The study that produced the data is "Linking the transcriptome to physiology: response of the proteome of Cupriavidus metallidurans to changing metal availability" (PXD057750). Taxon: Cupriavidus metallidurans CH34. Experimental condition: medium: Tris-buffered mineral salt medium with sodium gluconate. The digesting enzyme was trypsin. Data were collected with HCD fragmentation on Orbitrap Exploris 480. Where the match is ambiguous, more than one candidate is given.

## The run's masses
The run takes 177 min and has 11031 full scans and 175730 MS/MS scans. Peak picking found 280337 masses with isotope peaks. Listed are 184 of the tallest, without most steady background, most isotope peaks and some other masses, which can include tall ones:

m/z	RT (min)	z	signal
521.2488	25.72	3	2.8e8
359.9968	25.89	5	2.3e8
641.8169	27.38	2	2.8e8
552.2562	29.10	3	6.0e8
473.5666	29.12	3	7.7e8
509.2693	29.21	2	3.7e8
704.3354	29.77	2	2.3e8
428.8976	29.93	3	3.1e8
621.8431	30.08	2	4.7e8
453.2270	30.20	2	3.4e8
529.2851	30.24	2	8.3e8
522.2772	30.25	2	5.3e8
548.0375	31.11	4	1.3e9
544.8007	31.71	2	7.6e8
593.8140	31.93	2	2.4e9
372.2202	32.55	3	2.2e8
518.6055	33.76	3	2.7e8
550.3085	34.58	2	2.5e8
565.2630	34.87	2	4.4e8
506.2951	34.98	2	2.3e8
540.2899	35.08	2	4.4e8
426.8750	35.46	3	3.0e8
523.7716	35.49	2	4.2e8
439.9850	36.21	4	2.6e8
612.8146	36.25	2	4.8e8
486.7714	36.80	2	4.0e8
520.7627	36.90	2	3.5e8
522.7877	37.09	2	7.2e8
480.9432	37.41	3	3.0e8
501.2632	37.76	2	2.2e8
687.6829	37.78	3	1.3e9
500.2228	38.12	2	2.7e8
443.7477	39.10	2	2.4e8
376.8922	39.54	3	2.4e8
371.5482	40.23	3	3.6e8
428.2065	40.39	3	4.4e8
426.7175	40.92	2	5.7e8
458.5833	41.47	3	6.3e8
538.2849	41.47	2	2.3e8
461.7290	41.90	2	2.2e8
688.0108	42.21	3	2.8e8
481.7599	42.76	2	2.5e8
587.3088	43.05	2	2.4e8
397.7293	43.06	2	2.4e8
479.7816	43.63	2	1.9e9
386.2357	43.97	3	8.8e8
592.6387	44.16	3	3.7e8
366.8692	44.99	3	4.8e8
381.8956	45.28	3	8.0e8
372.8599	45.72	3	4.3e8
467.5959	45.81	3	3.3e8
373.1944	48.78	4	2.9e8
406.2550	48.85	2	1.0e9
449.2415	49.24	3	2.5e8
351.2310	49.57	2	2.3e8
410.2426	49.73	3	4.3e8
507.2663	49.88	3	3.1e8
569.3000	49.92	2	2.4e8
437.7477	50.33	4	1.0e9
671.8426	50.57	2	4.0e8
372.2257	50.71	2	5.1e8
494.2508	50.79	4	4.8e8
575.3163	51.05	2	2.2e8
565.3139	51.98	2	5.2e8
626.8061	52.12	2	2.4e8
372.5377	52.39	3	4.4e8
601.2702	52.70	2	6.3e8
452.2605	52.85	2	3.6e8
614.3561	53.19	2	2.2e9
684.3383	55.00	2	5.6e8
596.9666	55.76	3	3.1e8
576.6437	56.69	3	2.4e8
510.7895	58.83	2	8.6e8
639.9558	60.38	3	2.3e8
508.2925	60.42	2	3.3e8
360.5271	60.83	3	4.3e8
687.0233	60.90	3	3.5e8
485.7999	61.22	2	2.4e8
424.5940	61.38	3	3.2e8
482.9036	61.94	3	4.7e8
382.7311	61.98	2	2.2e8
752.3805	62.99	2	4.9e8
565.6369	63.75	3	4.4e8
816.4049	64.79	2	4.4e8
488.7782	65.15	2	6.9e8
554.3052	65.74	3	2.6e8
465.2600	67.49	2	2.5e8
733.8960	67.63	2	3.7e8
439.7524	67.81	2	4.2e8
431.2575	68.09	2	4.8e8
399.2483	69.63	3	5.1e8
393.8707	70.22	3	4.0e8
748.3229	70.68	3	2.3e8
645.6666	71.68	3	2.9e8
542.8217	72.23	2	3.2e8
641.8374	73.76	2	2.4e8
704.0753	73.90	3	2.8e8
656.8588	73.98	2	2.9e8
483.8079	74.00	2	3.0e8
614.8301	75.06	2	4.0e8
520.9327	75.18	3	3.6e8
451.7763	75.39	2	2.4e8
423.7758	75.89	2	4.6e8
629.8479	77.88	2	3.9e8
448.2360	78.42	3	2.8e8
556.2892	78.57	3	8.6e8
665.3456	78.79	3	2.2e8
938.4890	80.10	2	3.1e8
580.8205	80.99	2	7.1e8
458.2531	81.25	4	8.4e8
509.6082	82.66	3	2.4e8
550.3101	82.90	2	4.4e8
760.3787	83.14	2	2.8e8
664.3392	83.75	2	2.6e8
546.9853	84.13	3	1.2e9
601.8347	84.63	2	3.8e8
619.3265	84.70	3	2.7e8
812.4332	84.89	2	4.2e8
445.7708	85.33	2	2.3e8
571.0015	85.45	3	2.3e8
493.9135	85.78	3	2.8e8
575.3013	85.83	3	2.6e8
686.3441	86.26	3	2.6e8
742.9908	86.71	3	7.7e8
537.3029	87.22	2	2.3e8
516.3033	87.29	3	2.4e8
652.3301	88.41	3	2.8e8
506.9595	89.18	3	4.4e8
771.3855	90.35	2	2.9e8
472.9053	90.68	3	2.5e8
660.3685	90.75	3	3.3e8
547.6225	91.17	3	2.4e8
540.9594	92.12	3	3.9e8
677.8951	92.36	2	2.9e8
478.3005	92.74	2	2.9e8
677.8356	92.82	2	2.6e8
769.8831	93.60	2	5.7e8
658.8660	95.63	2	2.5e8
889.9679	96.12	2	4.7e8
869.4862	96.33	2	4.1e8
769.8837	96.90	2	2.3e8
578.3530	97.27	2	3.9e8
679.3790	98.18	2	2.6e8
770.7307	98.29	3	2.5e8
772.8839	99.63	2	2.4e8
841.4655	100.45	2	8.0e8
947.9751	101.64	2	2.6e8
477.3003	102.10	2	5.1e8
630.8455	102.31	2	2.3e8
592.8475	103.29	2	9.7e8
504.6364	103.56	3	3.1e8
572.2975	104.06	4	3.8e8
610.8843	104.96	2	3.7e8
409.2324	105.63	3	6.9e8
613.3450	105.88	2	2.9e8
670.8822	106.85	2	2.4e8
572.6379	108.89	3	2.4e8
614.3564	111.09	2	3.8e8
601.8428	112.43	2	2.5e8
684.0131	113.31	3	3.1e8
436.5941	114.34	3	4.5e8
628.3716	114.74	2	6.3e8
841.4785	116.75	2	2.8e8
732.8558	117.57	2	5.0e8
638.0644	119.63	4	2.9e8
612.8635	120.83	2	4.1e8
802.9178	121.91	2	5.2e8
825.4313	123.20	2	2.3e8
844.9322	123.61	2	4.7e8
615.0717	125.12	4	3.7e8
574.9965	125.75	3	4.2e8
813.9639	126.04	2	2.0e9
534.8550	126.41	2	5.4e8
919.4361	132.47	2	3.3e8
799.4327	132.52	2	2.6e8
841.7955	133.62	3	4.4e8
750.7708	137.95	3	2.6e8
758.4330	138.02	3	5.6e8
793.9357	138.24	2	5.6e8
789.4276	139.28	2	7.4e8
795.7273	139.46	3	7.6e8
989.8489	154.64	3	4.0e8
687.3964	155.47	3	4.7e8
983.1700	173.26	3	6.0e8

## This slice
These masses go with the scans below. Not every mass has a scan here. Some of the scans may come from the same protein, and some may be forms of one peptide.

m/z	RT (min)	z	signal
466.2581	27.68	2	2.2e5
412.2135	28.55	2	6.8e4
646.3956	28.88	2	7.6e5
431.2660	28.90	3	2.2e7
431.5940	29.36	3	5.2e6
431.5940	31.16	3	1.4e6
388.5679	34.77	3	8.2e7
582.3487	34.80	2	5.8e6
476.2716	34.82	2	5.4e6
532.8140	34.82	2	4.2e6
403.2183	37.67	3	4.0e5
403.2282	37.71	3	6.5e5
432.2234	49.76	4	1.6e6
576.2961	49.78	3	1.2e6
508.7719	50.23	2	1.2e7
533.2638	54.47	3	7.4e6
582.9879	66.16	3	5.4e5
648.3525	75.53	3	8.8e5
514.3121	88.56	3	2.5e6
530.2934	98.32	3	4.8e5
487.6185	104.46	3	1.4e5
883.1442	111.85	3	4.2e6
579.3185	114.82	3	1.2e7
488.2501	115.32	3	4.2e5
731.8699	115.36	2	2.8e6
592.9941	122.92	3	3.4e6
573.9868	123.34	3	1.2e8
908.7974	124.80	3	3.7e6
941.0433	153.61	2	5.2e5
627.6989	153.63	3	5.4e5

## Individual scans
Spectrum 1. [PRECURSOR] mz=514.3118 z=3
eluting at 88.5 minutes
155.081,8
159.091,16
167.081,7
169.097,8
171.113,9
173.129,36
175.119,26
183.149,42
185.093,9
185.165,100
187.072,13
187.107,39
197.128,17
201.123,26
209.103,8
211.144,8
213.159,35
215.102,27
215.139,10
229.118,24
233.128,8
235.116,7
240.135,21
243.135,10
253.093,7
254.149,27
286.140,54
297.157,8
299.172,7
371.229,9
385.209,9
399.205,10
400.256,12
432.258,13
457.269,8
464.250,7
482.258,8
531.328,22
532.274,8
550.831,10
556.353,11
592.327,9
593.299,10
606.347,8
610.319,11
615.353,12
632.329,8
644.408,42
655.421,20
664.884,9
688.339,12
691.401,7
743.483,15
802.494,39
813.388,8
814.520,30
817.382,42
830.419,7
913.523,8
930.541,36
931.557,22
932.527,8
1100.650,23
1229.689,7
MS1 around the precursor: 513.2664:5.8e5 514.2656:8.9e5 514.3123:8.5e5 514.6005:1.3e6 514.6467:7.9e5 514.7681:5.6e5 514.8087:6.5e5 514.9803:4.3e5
Labelled peaks: 400.256 is y4, 556.353 is y5, 655.421 is y6, 802.494 is y7, 930.541 is y8, 1100.650 is y10, 550.831 is y10^2, 1229.689 is y11, 615.353 is y11^2, 664.884 is y12^2, 213.159 is b2, 913.523 is y8-NH3, 457.269 is y8-NH3^2, 606.347 is y11-H2O^2, 185.165 is a2, 254.149 is int PGV, 286.140 is int VEG, 299.172 is int GLQ
Proposed peptide: VIVEGLQFVRPGVK
ID confidence: 99%
Protein: Multidrug efflux system (acrA, Q1LGD5)

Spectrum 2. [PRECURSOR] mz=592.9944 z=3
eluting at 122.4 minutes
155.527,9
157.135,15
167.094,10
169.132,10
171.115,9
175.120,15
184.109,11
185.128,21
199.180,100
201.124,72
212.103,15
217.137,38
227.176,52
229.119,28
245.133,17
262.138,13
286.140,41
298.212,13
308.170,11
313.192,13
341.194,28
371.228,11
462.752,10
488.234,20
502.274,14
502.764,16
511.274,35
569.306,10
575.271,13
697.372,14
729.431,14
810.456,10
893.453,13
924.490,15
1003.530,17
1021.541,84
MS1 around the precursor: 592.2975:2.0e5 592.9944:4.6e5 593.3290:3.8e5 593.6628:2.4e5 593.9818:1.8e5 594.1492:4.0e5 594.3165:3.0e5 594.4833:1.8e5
Labelled peaks: 341.194 is y2, 569.306 is y4, 697.372 is y5, 810.456 is y6, 924.490 is y7, 462.752 is y7^2, 1021.541 is y8, 511.274 is y8^2, 227.176 is b2, 1003.530 is y8-H2O, 502.274 is y8-H2O^2, 502.764 is y8-NH3^2, 199.180 is a2, 171.115 is int GL, 184.109 is int PN-CO, 201.124 is int LD-CO, 212.103 is int PN, 217.137 is int LM-CO, 229.119 is int LD, 245.133 is int LM, 286.140 is int LDG, 308.170 is int LH[Carbamidomethyl]
Proposed peptide: ILMLDGLPNLQDLH[Carbamidomethyl]K
ID confidence: 50%
Could also be: ILMLDGLPNLQDLHK[Carbamidomethyl] - 25%
The peaks do not settle the modification site.
Protein: Bacterioferritin (bfr, Q1LRU2), if the peptide is right

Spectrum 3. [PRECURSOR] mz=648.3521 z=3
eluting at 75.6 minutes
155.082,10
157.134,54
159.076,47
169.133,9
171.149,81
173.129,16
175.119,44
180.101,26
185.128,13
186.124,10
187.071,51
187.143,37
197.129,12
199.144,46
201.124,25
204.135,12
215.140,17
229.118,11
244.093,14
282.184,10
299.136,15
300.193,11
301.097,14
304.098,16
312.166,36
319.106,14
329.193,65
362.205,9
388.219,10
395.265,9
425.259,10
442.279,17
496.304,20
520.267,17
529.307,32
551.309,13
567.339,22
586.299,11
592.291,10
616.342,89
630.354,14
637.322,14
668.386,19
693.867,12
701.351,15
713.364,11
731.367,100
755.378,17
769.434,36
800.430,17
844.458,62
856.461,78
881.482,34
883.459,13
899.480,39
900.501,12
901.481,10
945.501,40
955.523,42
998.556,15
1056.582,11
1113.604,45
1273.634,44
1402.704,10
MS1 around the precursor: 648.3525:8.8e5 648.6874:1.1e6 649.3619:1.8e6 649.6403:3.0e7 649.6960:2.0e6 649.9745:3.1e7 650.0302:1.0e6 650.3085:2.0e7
Labelled peaks: 175.119 is y1, 329.193 is y3, 442.279 is y4, 529.307 is y5, 616.342 is y6, 731.367 is y7, 844.458 is y8, 945.501 is y9, 1402.704 is y13, 199.144 is b2, 300.193 is b3, 899.480 is b8, 998.556 is b9, 856.461 is b16^2, 312.166 is y3-NH3, 425.259 is y4-NH3, 713.364 is y7-H2O, 282.184 is b3-H2O, 395.265 is b4-H2O, 881.482 is b8-H2O, 171.149 is a2, 155.082 is int PG, 173.129 is int VT-CO, 187.143 is int TL-CO, 197.129 is int TL-H2O, 201.124 is int VT, 215.140 is int TL, 229.118 is int LD, 244.093 is int EN
Proposed peptide: VVTLKDENVTLDSSLPGR
ID confidence: 99%
Protein: Multidrug efflux system (acrA, Q1LGD5)

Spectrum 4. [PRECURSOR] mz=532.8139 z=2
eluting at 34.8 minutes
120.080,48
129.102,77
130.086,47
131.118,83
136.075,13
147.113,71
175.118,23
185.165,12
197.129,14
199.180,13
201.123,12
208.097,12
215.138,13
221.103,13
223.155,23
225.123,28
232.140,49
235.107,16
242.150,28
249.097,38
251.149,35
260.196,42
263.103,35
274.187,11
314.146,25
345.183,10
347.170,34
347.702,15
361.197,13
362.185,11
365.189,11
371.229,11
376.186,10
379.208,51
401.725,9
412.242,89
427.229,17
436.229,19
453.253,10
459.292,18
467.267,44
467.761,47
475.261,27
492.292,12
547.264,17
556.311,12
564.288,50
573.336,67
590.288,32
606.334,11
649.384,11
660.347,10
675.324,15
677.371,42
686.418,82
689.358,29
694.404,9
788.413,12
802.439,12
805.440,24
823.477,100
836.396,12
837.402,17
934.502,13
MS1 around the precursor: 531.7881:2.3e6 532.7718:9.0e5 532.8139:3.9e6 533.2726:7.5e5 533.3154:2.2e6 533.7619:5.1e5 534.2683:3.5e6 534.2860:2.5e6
Labelled peaks: 147.113 is y1, 260.196 is y2, 459.292 is y4, 573.336 is y5, 686.418 is y6, 823.477 is y7, 412.242 is y7^2, 242.150 is b2, 379.208 is b3, 492.292 is b4, 606.334 is b5, 677.371 is b6, 129.102 is y1-H2O, 130.086 is y1-NH3, 371.229 is y3-NH3, 556.311 is y5-NH3, 934.502 is y8-NH3, 467.761 is y8-NH3^2, 225.123 is b2-NH3, 361.197 is b3-H2O, 362.185 is b3-NH3, 475.261 is b4-NH3, 660.347 is b6-NH3, 223.155 is int HL-CO, 251.149 is int HL, 314.146 is int NAQ, 427.229 is int LNAQ, 436.229 is int HLNA
Proposed peptide: IQHLNAQLK
ID confidence: 99%
Protein: Bacterioferritin (bfr, Q1LRU2)

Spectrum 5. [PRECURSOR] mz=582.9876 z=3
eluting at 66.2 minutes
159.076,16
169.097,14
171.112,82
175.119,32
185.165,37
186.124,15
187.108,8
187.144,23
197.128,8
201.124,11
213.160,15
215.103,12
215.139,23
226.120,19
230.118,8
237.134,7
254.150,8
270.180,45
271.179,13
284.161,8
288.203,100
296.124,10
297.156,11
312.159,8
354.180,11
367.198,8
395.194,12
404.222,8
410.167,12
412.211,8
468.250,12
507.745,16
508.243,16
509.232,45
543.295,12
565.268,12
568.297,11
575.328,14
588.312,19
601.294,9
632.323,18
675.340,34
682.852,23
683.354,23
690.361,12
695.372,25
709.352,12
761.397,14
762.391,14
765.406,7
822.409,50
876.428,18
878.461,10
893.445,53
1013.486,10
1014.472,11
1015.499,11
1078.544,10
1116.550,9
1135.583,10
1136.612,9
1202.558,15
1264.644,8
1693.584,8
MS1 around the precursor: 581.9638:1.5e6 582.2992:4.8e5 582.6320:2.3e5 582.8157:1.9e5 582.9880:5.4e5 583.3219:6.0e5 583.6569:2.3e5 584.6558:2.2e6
Labelled peaks: none made
Proposed peptide: unassigned

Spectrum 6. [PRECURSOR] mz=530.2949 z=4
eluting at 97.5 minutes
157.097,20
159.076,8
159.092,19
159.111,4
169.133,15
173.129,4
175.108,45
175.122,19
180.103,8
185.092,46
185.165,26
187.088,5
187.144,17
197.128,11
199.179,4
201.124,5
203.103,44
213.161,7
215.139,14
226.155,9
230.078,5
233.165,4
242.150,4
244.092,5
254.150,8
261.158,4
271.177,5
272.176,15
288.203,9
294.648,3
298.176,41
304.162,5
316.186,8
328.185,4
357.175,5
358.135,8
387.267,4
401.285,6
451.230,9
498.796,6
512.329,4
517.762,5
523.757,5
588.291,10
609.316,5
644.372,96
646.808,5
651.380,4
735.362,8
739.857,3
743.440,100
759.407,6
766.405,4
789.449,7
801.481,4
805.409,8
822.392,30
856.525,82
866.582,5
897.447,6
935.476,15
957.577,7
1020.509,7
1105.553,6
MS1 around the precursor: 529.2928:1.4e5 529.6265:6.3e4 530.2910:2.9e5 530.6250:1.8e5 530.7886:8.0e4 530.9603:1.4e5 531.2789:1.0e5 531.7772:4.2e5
Labelled peaks: none made
Proposed peptide: unassigned
Several fragments fit a peptide of similar m/z: TTLVDQLLR, charge 2, m/z 529.81; its peaks: 203.103 is b2, 288.203 is y2, 316.186 is b3, 401.285 is y3, 644.372 is y5, 743.440 is y6, 856.525 is y7, 957.577 is y8

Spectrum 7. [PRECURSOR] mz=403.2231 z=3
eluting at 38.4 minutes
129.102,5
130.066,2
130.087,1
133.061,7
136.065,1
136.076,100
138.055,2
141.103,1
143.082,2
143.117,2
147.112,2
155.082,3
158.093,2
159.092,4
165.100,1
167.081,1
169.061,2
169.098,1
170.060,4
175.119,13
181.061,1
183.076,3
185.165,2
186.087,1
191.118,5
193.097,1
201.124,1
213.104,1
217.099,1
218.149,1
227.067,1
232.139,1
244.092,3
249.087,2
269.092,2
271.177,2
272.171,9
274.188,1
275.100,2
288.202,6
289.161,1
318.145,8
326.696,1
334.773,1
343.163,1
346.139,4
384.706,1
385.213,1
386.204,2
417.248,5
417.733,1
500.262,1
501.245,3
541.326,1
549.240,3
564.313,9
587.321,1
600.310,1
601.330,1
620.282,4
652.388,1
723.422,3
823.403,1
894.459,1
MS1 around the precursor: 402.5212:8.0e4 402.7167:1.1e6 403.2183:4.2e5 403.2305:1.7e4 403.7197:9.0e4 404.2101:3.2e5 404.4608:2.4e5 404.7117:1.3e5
Labelled peaks: 175.119 is y1, 288.202 is y2, 652.388 is y5, 326.696 is y5^2, 723.422 is y6, 143.082 is b2, 158.093 is y1-NH3, 271.177 is y2-NH3, 385.213 is y3-NH3, 417.733 is y7-NH3^2
Proposed peptide: AAVDQAHINLR
ID confidence: 90%
Protein: Multidrug efflux system (acrA, Q1LGD5)

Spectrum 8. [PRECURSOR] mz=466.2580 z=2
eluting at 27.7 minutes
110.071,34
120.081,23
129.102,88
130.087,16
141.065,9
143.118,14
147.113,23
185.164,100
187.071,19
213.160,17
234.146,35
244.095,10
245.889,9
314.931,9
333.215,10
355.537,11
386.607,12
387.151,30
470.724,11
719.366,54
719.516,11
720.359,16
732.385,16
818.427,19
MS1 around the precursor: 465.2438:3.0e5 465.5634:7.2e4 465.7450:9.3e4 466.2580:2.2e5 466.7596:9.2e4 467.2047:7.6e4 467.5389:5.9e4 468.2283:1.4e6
Labelled peaks: 147.113 is y1, 234.146 is y2, 333.215 is y3, 719.366 is y7, 818.427 is y8, 213.160 is b2, 129.102 is y1-H2O, 130.087 is y1-NH3, 185.164 is a2, 187.071 is int GE, 387.151 is int GEEA
Proposed peptide: LVGEEAVSK
ID confidence: 95%
Protein: Multidrug efflux system (acrA, Q1LGD5)

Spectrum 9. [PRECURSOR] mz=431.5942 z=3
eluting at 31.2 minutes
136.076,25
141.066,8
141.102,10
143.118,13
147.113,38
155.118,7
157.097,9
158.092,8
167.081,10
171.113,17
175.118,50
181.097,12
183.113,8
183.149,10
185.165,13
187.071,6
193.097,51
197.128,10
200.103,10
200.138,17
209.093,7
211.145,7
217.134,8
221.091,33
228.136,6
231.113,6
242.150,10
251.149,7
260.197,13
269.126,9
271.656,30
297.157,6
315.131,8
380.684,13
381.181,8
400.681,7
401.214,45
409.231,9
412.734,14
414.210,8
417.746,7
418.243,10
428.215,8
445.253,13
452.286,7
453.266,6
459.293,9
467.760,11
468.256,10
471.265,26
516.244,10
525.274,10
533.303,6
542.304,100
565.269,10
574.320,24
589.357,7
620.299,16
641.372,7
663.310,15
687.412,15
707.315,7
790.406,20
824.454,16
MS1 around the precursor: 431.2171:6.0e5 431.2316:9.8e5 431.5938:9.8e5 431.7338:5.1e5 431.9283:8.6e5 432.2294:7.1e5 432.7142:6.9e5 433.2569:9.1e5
Against scan 4, this peptide measures about 228.15 Da heavier. Shared peaks include scan 4's y1, y2 and y4.
Labelled peaks: 147.113 is y1, 260.197 is y2, 459.293 is y4, 574.320 is y5, 687.412 is y6, 824.454 is y7, 412.734 is y7^2, 533.303 is y9^2, 417.746 is b7^2, 453.266 is b8^2, 468.256 is y8-NH3^2, 211.145 is b2-NH3, 452.286 is b4-NH3, 409.231 is b7-NH3^2
Proposed peptide: KVIQHLN[Deamidated]AQLK
ID confidence: 99%
Protein: Bacterioferritin (bfr, Q1LRU2)

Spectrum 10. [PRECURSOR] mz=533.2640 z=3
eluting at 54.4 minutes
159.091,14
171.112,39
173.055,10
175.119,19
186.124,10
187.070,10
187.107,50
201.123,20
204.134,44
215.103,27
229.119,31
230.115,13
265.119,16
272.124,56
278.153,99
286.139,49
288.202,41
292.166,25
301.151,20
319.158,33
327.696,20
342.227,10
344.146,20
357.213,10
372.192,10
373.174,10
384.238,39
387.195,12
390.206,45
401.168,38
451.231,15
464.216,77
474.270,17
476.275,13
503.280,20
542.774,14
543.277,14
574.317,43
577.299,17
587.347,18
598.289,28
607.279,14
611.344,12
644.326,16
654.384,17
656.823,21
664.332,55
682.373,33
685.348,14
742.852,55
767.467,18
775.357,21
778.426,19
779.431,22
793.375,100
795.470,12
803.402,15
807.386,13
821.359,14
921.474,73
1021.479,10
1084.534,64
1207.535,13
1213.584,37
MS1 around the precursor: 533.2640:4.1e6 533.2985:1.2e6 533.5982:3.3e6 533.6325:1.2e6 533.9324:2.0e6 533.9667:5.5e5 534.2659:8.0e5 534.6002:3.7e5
Labelled peaks: 278.153 is y2, 464.216 is y4, 577.299 is y5, 664.332 is y6, 793.375 is y7, 921.474 is y8, 1084.534 is y9, 542.774 is y9^2, 1213.584 is y10, 656.823 is y11^2, 742.852 is y13^2, 171.112 is b2, 286.139 is b3, 1021.479 is b9, 775.357 is y7-H2O, 598.289 is y10-H2O^2, 173.055 is int GD, 187.070 is int GE, 187.107 is int DV-CO, 201.123 is int SI, 215.103 is int DV, 229.119 is int VE, 272.124 is int GDV, 292.166 is int YK, 344.146 is int DVE, 401.168 is int GDVE, 543.277 is y9^2+i
Proposed peptide: LGDVEYKESIGEMK
ID confidence: 99%
Protein: Bacterioferritin (bfr, Q1LRU2)

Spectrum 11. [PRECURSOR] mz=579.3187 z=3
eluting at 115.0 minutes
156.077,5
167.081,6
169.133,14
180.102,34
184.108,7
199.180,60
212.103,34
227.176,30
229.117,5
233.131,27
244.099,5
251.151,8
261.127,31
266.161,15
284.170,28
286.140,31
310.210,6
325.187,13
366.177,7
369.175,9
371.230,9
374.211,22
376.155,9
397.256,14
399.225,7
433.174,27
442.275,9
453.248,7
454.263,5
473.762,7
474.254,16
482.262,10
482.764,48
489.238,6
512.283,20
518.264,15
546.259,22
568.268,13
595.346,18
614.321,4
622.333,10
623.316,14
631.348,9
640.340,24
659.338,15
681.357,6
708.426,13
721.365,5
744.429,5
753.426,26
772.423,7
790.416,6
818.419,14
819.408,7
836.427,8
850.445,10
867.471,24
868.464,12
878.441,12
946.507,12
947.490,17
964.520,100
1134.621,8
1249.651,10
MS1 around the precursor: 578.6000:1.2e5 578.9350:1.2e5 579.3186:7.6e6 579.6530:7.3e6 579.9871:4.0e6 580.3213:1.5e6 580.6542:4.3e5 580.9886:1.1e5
Labelled peaks: 284.170 is y2, 397.256 is y3, 512.283 is y4, 640.340 is y5, 753.426 is y6, 867.471 is y7, 964.520 is y8, 482.764 is y8^2, 1134.621 is y10, 1249.651 is y11, 227.176 is b2, 374.211 is b3, 659.338 is b6, 772.423 is b7, 266.161 is y2-H2O, 622.333 is y5-H2O, 623.316 is y5-NH3, 850.445 is y7-NH3, 946.507 is y8-H2O, 947.490 is y8-NH3, 473.762 is y8-H2O^2, 474.254 is y8-NH3^2, 310.210 is b3-CH4SO, 595.346 is b6-CH4SO, 708.426 is b7-CH4SO, 199.180 is a2, 631.348 is a6, 744.429 is a7, 184.108 is int PN-CO, 212.103 is int PN, 229.117 is int LD, 233.131 is int LM[Oxidation]-CO, 251.151 is int LH, 261.127 is int LM[Oxidation], 286.140 is int LDG, 325.187 is int LPN, 366.177 is int DLH, 376.155 is int M[Oxidation]LD, 399.225 is int LDGL, 433.174 is int M[Oxidation]LDG, 453.248 is int PNLQ, 489.238 is int LM[Oxidation]LD, 568.268 is int PNLQD, 681.357 is int PNLQDL
Proposed peptide: ILM[Oxidation]LDGLPNLQDLHK
ID confidence: 99%
Protein: Bacterioferritin (bfr, Q1LRU2)

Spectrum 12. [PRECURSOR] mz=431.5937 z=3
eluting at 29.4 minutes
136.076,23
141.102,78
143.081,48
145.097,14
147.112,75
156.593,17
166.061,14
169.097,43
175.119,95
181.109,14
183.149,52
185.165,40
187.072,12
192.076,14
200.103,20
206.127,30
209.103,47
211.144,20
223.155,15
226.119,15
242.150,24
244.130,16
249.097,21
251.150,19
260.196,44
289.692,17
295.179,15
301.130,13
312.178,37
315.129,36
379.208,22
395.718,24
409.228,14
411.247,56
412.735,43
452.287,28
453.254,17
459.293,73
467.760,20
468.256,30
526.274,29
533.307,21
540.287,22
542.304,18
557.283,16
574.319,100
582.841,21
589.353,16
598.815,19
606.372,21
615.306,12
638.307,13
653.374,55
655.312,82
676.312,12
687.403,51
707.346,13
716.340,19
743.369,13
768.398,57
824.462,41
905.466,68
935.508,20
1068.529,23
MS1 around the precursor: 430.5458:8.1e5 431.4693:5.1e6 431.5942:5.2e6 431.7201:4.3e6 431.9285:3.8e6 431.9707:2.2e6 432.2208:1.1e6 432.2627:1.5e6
Same precursor as scan 9, but 2 min earlier. The peaks in common include that scan's y1, y2, y4, y5, y6, y7, y7^2 and y9^2.
Labelled peaks: 147.112 is y1, 260.196 is y2, 459.293 is y4, 574.319 is y5, 687.403 is y6, 824.462 is y7, 412.735 is y7^2, 533.307 is y9^2, 582.841 is y10^2, 606.372 is b5, 211.144 is b2-NH3, 452.287 is b4-NH3, 295.179 is b5-NH3^2, 409.228 is b7-NH3^2, 315.129 is int N[Deamidated]AQ, 379.208 is int IQH
Proposed peptide: KVIQHLN[Deamidated]AQLK
ID confidence: 98%
Protein: Bacterioferritin (bfr, Q1LRU2)

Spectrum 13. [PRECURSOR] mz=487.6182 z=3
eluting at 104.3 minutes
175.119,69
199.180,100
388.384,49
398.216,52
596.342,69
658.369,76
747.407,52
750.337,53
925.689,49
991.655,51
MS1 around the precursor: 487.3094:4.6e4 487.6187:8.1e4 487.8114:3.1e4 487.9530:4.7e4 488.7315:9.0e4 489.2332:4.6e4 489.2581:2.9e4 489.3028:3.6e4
Labelled peaks: 175.119 is y1, 658.369 is y6, 398.216 is y7^2, 596.342 is y11^2
Proposed peptide: VGIPSVIHAALMPR
ID confidence: 85%
Protein: Enoyl-CoA hydratase (Rmet_5107, Q1LD10)

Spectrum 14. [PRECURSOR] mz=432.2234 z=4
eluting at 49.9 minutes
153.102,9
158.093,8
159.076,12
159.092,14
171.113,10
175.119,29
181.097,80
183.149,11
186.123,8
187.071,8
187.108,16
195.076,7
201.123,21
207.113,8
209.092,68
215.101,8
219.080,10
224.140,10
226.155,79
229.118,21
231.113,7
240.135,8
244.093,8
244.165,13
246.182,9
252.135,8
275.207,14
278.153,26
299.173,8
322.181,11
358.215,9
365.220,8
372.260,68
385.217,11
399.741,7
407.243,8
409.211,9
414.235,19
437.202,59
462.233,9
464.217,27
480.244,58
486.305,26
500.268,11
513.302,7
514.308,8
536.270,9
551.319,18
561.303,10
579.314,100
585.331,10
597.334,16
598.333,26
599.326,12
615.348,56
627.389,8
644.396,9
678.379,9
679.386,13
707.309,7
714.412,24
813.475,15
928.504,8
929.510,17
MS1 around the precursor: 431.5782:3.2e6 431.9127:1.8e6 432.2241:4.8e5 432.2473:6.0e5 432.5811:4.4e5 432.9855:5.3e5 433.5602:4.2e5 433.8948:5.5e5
Labelled peaks: 278.153 is y2, 464.217 is y4, 414.235 is b4, 513.302 is b5
Proposed peptide: KLGDVEYKESIGEMK
ID confidence: 25%
Protein: Bacterioferritin (bfr, Q1LRU2), if the peptide is right

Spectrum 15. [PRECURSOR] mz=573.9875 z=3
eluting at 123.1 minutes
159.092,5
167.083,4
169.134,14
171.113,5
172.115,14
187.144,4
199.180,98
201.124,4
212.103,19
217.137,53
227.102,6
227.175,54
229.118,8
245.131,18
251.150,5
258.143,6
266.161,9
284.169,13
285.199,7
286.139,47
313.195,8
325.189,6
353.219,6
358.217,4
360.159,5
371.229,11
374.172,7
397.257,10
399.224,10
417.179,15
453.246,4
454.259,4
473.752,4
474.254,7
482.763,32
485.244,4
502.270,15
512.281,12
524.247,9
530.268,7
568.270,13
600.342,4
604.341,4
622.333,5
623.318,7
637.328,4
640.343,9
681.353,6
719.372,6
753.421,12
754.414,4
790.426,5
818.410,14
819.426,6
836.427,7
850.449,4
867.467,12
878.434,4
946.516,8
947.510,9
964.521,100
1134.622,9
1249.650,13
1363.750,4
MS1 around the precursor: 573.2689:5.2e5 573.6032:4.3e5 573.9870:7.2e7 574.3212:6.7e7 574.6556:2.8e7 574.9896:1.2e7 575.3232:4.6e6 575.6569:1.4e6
Relative to scan 11, this peptide measures about 15.99 Da lighter. The peaks in common include scan 11's y4, y5, y6, y7, y8, y8^2, y10 and y11. Shifted by that mass: scan 11's b3 to 358.217.
Labelled peaks: 284.169 is y2, 397.257 is y3, 512.281 is y4, 640.343 is y5, 753.421 is y6, 867.467 is y7, 964.521 is y8, 482.763 is y8^2, 1134.622 is y10, 1249.650 is y11, 227.175 is b2, 358.217 is b3, 266.161 is y2-H2O, 622.333 is y5-H2O, 623.318 is y5-NH3, 850.449 is y7-NH3, 946.516 is y8-H2O, 473.752 is y8-H2O^2, 474.254 is y8-NH3^2, 199.180 is a2, 171.113 is int GL, 201.124 is int LD-CO, 212.103 is int PN, 217.137 is int LM-CO, 229.118 is int LD, 245.131 is int LM, 251.150 is int LH, 286.139 is int LDG, 325.189 is int LPN, 360.159 is int MLD, 399.224 is int LDGL, 417.179 is int MLDG, 453.246 is int PNLQ, 568.270 is int PNLQD, 681.353 is int PNLQDL
Proposed peptide: ILMLDGLPNLQDLHK
ID confidence: 99%
Protein: Bacterioferritin (bfr, Q1LRU2)

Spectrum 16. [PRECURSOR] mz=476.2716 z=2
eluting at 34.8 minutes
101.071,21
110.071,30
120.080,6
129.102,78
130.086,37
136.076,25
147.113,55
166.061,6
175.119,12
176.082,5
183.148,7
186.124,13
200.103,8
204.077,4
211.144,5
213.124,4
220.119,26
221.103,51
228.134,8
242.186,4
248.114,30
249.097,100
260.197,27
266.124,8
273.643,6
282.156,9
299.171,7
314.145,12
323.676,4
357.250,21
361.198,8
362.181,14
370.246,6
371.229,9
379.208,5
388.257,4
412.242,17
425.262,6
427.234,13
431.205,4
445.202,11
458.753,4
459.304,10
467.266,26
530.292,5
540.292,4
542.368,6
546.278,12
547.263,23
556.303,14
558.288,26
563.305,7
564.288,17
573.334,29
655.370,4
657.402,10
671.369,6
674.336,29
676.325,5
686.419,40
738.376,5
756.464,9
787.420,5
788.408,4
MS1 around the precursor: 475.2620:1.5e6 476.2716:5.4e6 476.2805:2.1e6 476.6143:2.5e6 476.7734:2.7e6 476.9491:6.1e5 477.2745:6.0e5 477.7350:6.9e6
Against scan 4, this peptide measures about 113.08 Da lighter. The two peak together, so the shorter may have broken off the longer in the ion source. The peaks in common include scan 4's y1, y2, y5, y6 and y7^2. Shifted by that mass: that scan's b3 to 266.124 (b2 here), b4 to 379.208 (b3 here), b6 to 564.288 (b5 here).
Labelled peaks: 147.113 is y1, 260.197 is y2, 388.257 is y3, 573.334 is y5, 686.419 is y6, 412.242 is y7^2, 266.124 is b2, 379.208 is b3, 564.288 is b5, 129.102 is y1-H2O, 130.086 is y1-NH3, 242.186 is y2-H2O, 370.246 is y3-H2O, 371.229 is y3-NH3, 556.303 is y5-NH3, 248.114 is b2-H2O, 249.097 is b2-NH3, 361.198 is b3-H2O, 362.181 is b3-NH3, 546.278 is b5-H2O, 547.263 is b5-NH3, 273.643 is b5-H2O^2, 674.336 is b6-H2O, 787.420 is b7-H2O, 788.408 is b7-NH3, 101.071 is a1, 467.266 is p-H2O^2, 200.103 is int AQ, 228.134 is int LN, 299.171 is int LNA, 314.145 is int NAQ, 110.071 is immonium H
Proposed peptide: QHLNAQLK
ID confidence: 99%
Protein: Bacterioferritin (bfr, Q1LRU2)

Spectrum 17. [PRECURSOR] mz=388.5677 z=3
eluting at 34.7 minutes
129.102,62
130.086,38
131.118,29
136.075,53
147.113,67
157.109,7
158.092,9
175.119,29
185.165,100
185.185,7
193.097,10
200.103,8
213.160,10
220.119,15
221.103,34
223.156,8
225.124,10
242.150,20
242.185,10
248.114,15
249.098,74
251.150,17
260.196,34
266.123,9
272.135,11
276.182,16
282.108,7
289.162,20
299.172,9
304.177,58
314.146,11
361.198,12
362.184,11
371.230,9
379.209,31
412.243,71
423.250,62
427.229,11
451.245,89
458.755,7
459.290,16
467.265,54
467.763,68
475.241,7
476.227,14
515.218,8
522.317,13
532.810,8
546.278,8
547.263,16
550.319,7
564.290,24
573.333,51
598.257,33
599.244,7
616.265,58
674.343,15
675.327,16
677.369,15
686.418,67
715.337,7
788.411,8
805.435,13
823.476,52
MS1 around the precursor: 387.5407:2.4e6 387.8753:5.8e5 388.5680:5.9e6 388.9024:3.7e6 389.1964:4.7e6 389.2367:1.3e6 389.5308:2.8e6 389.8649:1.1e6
Compared with scan 4, this peptide measures about 99.07 Da heavier. Recurring here: scan 4's y1, y2, y4, y5, y6, y7 and y7^2.
Labelled peaks: 147.113 is y1, 260.196 is y2, 459.290 is y4, 573.333 is y5, 686.418 is y6, 823.476 is y7, 412.243 is y7^2, 532.810 is y9^2, 213.160 is b2, 129.102 is y1-H2O, 130.086 is y1-NH3, 242.185 is y2-H2O, 371.230 is y3-NH3, 467.763 is y8-NH3^2, 185.165 is a2, 299.172 is int LNA, 314.146 is int NAQ, 379.209 is int IQH, 427.229 is int LNAQ
Proposed peptide: VIQHLNAQLK
ID confidence: 99%
Protein: Bacterioferritin (bfr, Q1LRU2)

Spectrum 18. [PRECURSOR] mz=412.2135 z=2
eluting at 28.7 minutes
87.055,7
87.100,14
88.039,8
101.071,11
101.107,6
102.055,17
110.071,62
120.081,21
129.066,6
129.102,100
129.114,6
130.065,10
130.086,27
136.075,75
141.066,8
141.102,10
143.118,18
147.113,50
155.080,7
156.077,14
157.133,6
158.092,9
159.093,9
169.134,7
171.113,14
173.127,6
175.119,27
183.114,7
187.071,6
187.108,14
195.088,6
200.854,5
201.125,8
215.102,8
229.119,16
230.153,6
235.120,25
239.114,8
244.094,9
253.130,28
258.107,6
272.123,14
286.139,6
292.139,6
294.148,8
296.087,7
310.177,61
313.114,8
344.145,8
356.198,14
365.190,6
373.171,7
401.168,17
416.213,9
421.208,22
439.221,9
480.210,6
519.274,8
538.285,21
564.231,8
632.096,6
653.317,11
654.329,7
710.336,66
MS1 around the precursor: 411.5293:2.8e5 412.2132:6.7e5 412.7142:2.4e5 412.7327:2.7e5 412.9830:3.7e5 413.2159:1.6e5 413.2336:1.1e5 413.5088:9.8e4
Compared with scan 10, the neutral mass is about 774.36 Da lighter. Recurring here: scan 10's b2 and b3. Moved by the same mass: that scan's y8 to 147.113 (y1 here), y9 to 310.177 (y2 here), y10 to 439.221 (y3 here).
Labelled peaks: 147.113 is y1, 310.177 is y2, 439.221 is y3, 538.285 is y4, 653.317 is y5, 710.336 is y6, 171.113 is b2, 286.139 is b3, 129.102 is y1-H2O, 130.086 is y1-NH3, 421.208 is y3-H2O, 143.118 is a2, 272.123 is int GDV, 344.145 is int DVE, 401.168 is int GDVE, 88.039 is immonium D, 101.107 is immonium K, 102.055 is immonium E, 136.075 is immonium Y
Proposed peptide: LGDVEYK
ID confidence: 99%
Protein: Bacterioferritin (bfr, Q1LRU2)

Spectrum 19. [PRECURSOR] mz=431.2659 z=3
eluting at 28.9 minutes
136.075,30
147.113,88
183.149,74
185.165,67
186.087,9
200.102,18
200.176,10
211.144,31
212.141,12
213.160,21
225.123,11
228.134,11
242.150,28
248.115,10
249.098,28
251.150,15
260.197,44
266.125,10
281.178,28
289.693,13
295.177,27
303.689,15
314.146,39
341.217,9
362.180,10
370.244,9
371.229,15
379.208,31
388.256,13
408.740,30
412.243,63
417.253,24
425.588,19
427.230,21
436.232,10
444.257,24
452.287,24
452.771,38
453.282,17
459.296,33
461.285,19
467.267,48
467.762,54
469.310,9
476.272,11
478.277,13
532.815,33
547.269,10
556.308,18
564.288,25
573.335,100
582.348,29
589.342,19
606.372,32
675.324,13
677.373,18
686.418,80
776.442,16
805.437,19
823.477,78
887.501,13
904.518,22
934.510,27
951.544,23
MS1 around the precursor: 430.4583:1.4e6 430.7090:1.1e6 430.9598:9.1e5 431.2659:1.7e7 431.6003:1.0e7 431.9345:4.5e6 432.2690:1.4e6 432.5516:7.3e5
Against scan 12, the neutral mass is about 0.98 Da lighter. Recurring here: scan 12's b5, y1, y2 and y4. Moved by the same mass, divided by the ion's charge: scan 12's y5 to 573.335, y6 to 686.418, y7 to 823.477, y7^2 to 412.243, y9^2 to 532.815.
Labelled peaks: 147.113 is y1, 260.197 is y2, 388.256 is y3, 459.296 is y4, 573.335 is y5, 686.418 is y6, 823.477 is y7, 412.243 is y7^2, 951.544 is y8, 476.272 is y8^2, 532.815 is y9^2, 582.348 is y10^2, 469.310 is b4, 606.372 is b5, 303.689 is b5^2, 417.253 is b7^2, 452.771 is b8^2, 370.244 is y3-H2O, 371.229 is y3-NH3, 556.308 is y5-NH3, 934.510 is y8-NH3, 467.762 is y8-NH3^2, 211.144 is b2-NH3, 452.287 is b4-NH3, 589.342 is b5-NH3, 295.177 is b5-NH3^2, 408.740 is b7-NH3^2, 887.501 is b8-NH3, 444.257 is b8-NH3^2, 200.176 is a2, 425.588 is p-NH3^3, 185.165 is int VI-CO, 186.087 is int NA, 200.102 is int AQ, 213.160 is int VI, 228.134 is int LN, 242.150 is int IQ, 251.150 is int HL, 266.125 is int QH, 314.146 is int NAQ, 341.217 is int VIQ, 379.208 is int IQH, 427.230 is int LNAQ, 436.232 is int HLNA, 478.277 is int VIQH
Proposed peptide: KVIQHLNAQLK
ID confidence: 99%
Protein: Bacterioferritin (bfr, Q1LRU2)

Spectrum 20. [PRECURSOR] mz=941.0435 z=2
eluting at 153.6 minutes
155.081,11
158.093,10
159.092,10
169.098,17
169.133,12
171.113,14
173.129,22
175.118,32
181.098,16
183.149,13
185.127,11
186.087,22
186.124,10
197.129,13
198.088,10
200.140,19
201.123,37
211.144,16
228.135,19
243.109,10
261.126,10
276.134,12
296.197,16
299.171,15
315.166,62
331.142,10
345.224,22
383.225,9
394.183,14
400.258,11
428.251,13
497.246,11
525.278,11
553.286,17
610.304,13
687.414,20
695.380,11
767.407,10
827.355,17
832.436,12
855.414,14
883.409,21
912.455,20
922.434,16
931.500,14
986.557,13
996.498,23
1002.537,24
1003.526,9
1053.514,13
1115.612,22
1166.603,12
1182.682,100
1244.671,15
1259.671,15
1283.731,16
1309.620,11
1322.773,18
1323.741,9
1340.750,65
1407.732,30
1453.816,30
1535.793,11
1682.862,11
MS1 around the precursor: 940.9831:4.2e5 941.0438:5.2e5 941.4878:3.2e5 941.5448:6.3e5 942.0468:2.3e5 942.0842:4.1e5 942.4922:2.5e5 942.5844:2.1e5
Labelled peaks: 175.118 is y1, 345.224 is y3, 687.414 is y6, 986.557 is y9, 1182.682 is y11, 1283.731 is y12, 1340.750 is y13, 201.123 is b2, 315.166 is b3, 428.251 is b4, 158.093 is y1-NH3, 173.129 is a2, 400.258 is a4, 299.171 is int QAV
Proposed peptide: SLNILGTPVIADLTQAVR
ID confidence: 99%
Protein: Enoyl-CoA hydratase (Rmet_5107, Q1LD10)

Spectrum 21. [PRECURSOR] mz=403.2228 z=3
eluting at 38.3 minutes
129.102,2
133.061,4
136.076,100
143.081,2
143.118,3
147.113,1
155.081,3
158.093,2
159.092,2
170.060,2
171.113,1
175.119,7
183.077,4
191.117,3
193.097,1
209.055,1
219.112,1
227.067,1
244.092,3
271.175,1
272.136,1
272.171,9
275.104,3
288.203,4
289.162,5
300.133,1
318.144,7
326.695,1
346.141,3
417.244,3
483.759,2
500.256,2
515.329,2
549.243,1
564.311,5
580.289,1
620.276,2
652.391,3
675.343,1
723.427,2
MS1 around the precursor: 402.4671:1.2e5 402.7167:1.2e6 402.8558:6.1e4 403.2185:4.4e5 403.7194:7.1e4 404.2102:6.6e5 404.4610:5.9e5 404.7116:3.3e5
The same precursor as scan 7 and at about the same time. Recurring here: that scan's b2, y1, y2, y5, y5^2 and y6.
Labelled peaks: 175.119 is y1, 288.203 is y2, 515.329 is y4, 652.391 is y5, 326.695 is y5^2, 723.427 is y6, 483.759 is y8^2, 143.081 is b2, 158.093 is y1-NH3, 271.175 is y2-NH3
Proposed peptide: AAVDQAHINLR
ID confidence: 90%
Protein: Multidrug efflux system (acrA, Q1LGD5)

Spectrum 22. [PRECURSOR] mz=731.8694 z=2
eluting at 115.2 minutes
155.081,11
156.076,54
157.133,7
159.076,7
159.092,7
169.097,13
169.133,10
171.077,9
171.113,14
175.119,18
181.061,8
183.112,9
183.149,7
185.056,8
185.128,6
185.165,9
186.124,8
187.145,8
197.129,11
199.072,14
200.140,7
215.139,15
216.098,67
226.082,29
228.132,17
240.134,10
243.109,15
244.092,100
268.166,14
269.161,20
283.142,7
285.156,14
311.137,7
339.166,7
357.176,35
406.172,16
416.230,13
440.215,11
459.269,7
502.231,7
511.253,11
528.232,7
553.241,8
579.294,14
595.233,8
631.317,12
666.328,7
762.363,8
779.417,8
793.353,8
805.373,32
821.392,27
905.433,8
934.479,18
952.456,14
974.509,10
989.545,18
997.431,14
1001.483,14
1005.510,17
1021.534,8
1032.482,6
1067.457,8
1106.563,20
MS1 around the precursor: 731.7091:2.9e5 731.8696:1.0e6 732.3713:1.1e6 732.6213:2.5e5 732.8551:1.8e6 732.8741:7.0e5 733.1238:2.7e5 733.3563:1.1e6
Labelled peaks: 156.076 is y1, 269.161 is y2, 416.230 is y3, 579.294 is y4, 821.392 is y6, 934.479 is y7, 1005.510 is y8, 1106.563 is y9, 244.092 is b2, 357.176 is b3, 666.328 is y11-NH3^2, 226.082 is b2-H2O, 339.166 is b3-H2O, 440.215 is b4-H2O, 511.253 is b5-H2O, 216.098 is a2, 157.133 is int AI-CO, 185.128 is int AI, 187.145 is int LT-CO, 197.129 is int LT-H2O, 200.140 is int IN-CO, 215.139 is int LT, 228.132 is int IN, 243.109 is int NQ, 283.142 is int YF-CO, 311.137 is int YF, 406.172 is int NQY, 553.241 is int NQYF
Proposed peptide: NELTAINQYFLH
ID confidence: 99%
Protein: Bacterioferritin (bfr, Q1LRU2)

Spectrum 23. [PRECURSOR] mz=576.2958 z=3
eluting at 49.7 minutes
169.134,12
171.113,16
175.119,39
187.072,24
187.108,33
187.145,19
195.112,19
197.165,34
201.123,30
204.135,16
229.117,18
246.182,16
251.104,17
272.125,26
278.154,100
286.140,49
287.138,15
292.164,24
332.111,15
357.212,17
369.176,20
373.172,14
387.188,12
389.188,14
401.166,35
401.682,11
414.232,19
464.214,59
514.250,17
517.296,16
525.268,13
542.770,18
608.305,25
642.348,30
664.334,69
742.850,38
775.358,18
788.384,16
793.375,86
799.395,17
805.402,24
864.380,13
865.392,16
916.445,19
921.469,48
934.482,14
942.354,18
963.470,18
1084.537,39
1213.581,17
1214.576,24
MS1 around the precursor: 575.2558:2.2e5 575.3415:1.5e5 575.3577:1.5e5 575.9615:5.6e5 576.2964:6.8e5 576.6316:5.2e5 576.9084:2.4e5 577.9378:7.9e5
Labelled peaks: 278.154 is y2, 464.214 is y4, 664.334 is y6, 793.375 is y7, 921.469 is y8, 1084.537 is y9, 542.770 is y9^2, 1213.581 is y10, 742.850 is y13^2, 799.395 is y14^2, 414.232 is b4, 642.348 is b6, 805.402 is b7, 389.188 is y3-H2O, 775.358 is y7-H2O, 788.384 is b7-NH3, 171.113 is int LG, 187.072 is int GE, 201.123 is int SI, 229.117 is int VE, 272.125 is int GDV, 286.140 is int LGD, 292.164 is int YK, 387.188 is int ESIG, 401.166 is int GDVE, 1214.576 is y10+i
Proposed peptide: KLGDVEYKESIGEMK selected as M+1
ID confidence: 99%
Protein: Bacterioferritin (bfr, Q1LRU2)

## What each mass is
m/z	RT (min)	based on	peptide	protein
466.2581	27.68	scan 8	LVGEEAVSK	acrA
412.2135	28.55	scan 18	LGDVEYK	bfr
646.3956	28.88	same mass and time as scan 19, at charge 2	KVIQHLNAQLK	bfr
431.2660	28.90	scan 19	KVIQHLNAQLK	bfr
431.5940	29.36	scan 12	KVIQHLN[Deamidated]AQLK	bfr
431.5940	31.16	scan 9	KVIQHLN[Deamidated]AQLK	bfr
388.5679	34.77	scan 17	VIQHLNAQLK	bfr
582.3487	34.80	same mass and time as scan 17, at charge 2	VIQHLNAQLK	bfr
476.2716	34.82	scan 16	QHLNAQLK	bfr
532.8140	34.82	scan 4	IQHLNAQLK	bfr
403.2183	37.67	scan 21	AAVDQAHINLR	acrA
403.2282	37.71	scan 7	AAVDQAHINLR	acrA
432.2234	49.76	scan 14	KLGDVEYKESIGEMK (only a guess)	bfr, if the peptide is right
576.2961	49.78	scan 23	KLGDVEYKESIGEMK selected as M+1	bfr
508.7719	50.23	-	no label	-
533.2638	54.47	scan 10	LGDVEYKESIGEMK	bfr
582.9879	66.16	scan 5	no label	-
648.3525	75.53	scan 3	VVTLKDENVTLDSSLPGR	acrA
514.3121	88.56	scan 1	VIVEGLQFVRPGVK	acrA
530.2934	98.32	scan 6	no label	-
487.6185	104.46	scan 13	VGIPSVIHAALMPR	Enoyl-CoA hydratase (Q1LD10)
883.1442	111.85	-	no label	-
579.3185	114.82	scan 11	ILM[Oxidation]LDGLPNLQDLHK	bfr
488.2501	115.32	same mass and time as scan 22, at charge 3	NELTAINQYFLH	bfr
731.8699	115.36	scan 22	NELTAINQYFLH	bfr
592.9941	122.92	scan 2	ILMLDGLPNLQDLH[Carbamidomethyl]K (only a guess)	bfr, if the peptide is right
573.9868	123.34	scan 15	ILMLDGLPNLQDLHK	bfr
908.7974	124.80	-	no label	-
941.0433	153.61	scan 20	SLNILGTPVIADLTQAVR	Enoyl-CoA hydratase (Q1LD10)
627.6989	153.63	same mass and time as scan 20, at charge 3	SLNILGTPVIADLTQAVR	Enoyl-CoA hydratase (Q1LD10)

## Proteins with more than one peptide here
- Scans 1, 3, 7, 8 and 21: 4 peptides of Multidrug efflux system (acrA, Q1LGD5). These scans cover residues 41-58, 124-132, 147-157 and 345-358 of its 387 residues.
- Scans 4, 9, 10, 11, 12, 15, 16, 17, 18, 19, 22 and 23: 9 peptides of Bacterioferritin (bfr, Q1LRU2). These scans cover residues 6-28, 39-53 and 62-76 of its 159 residues. Scans 2 and 14 may belong here too.
- Scans 13 and 20: 2 peptides of Enoyl-CoA hydratase (Rmet_5107, Q1LD10). These scans cover residues 29-46 and 142-155 of its 258 residues.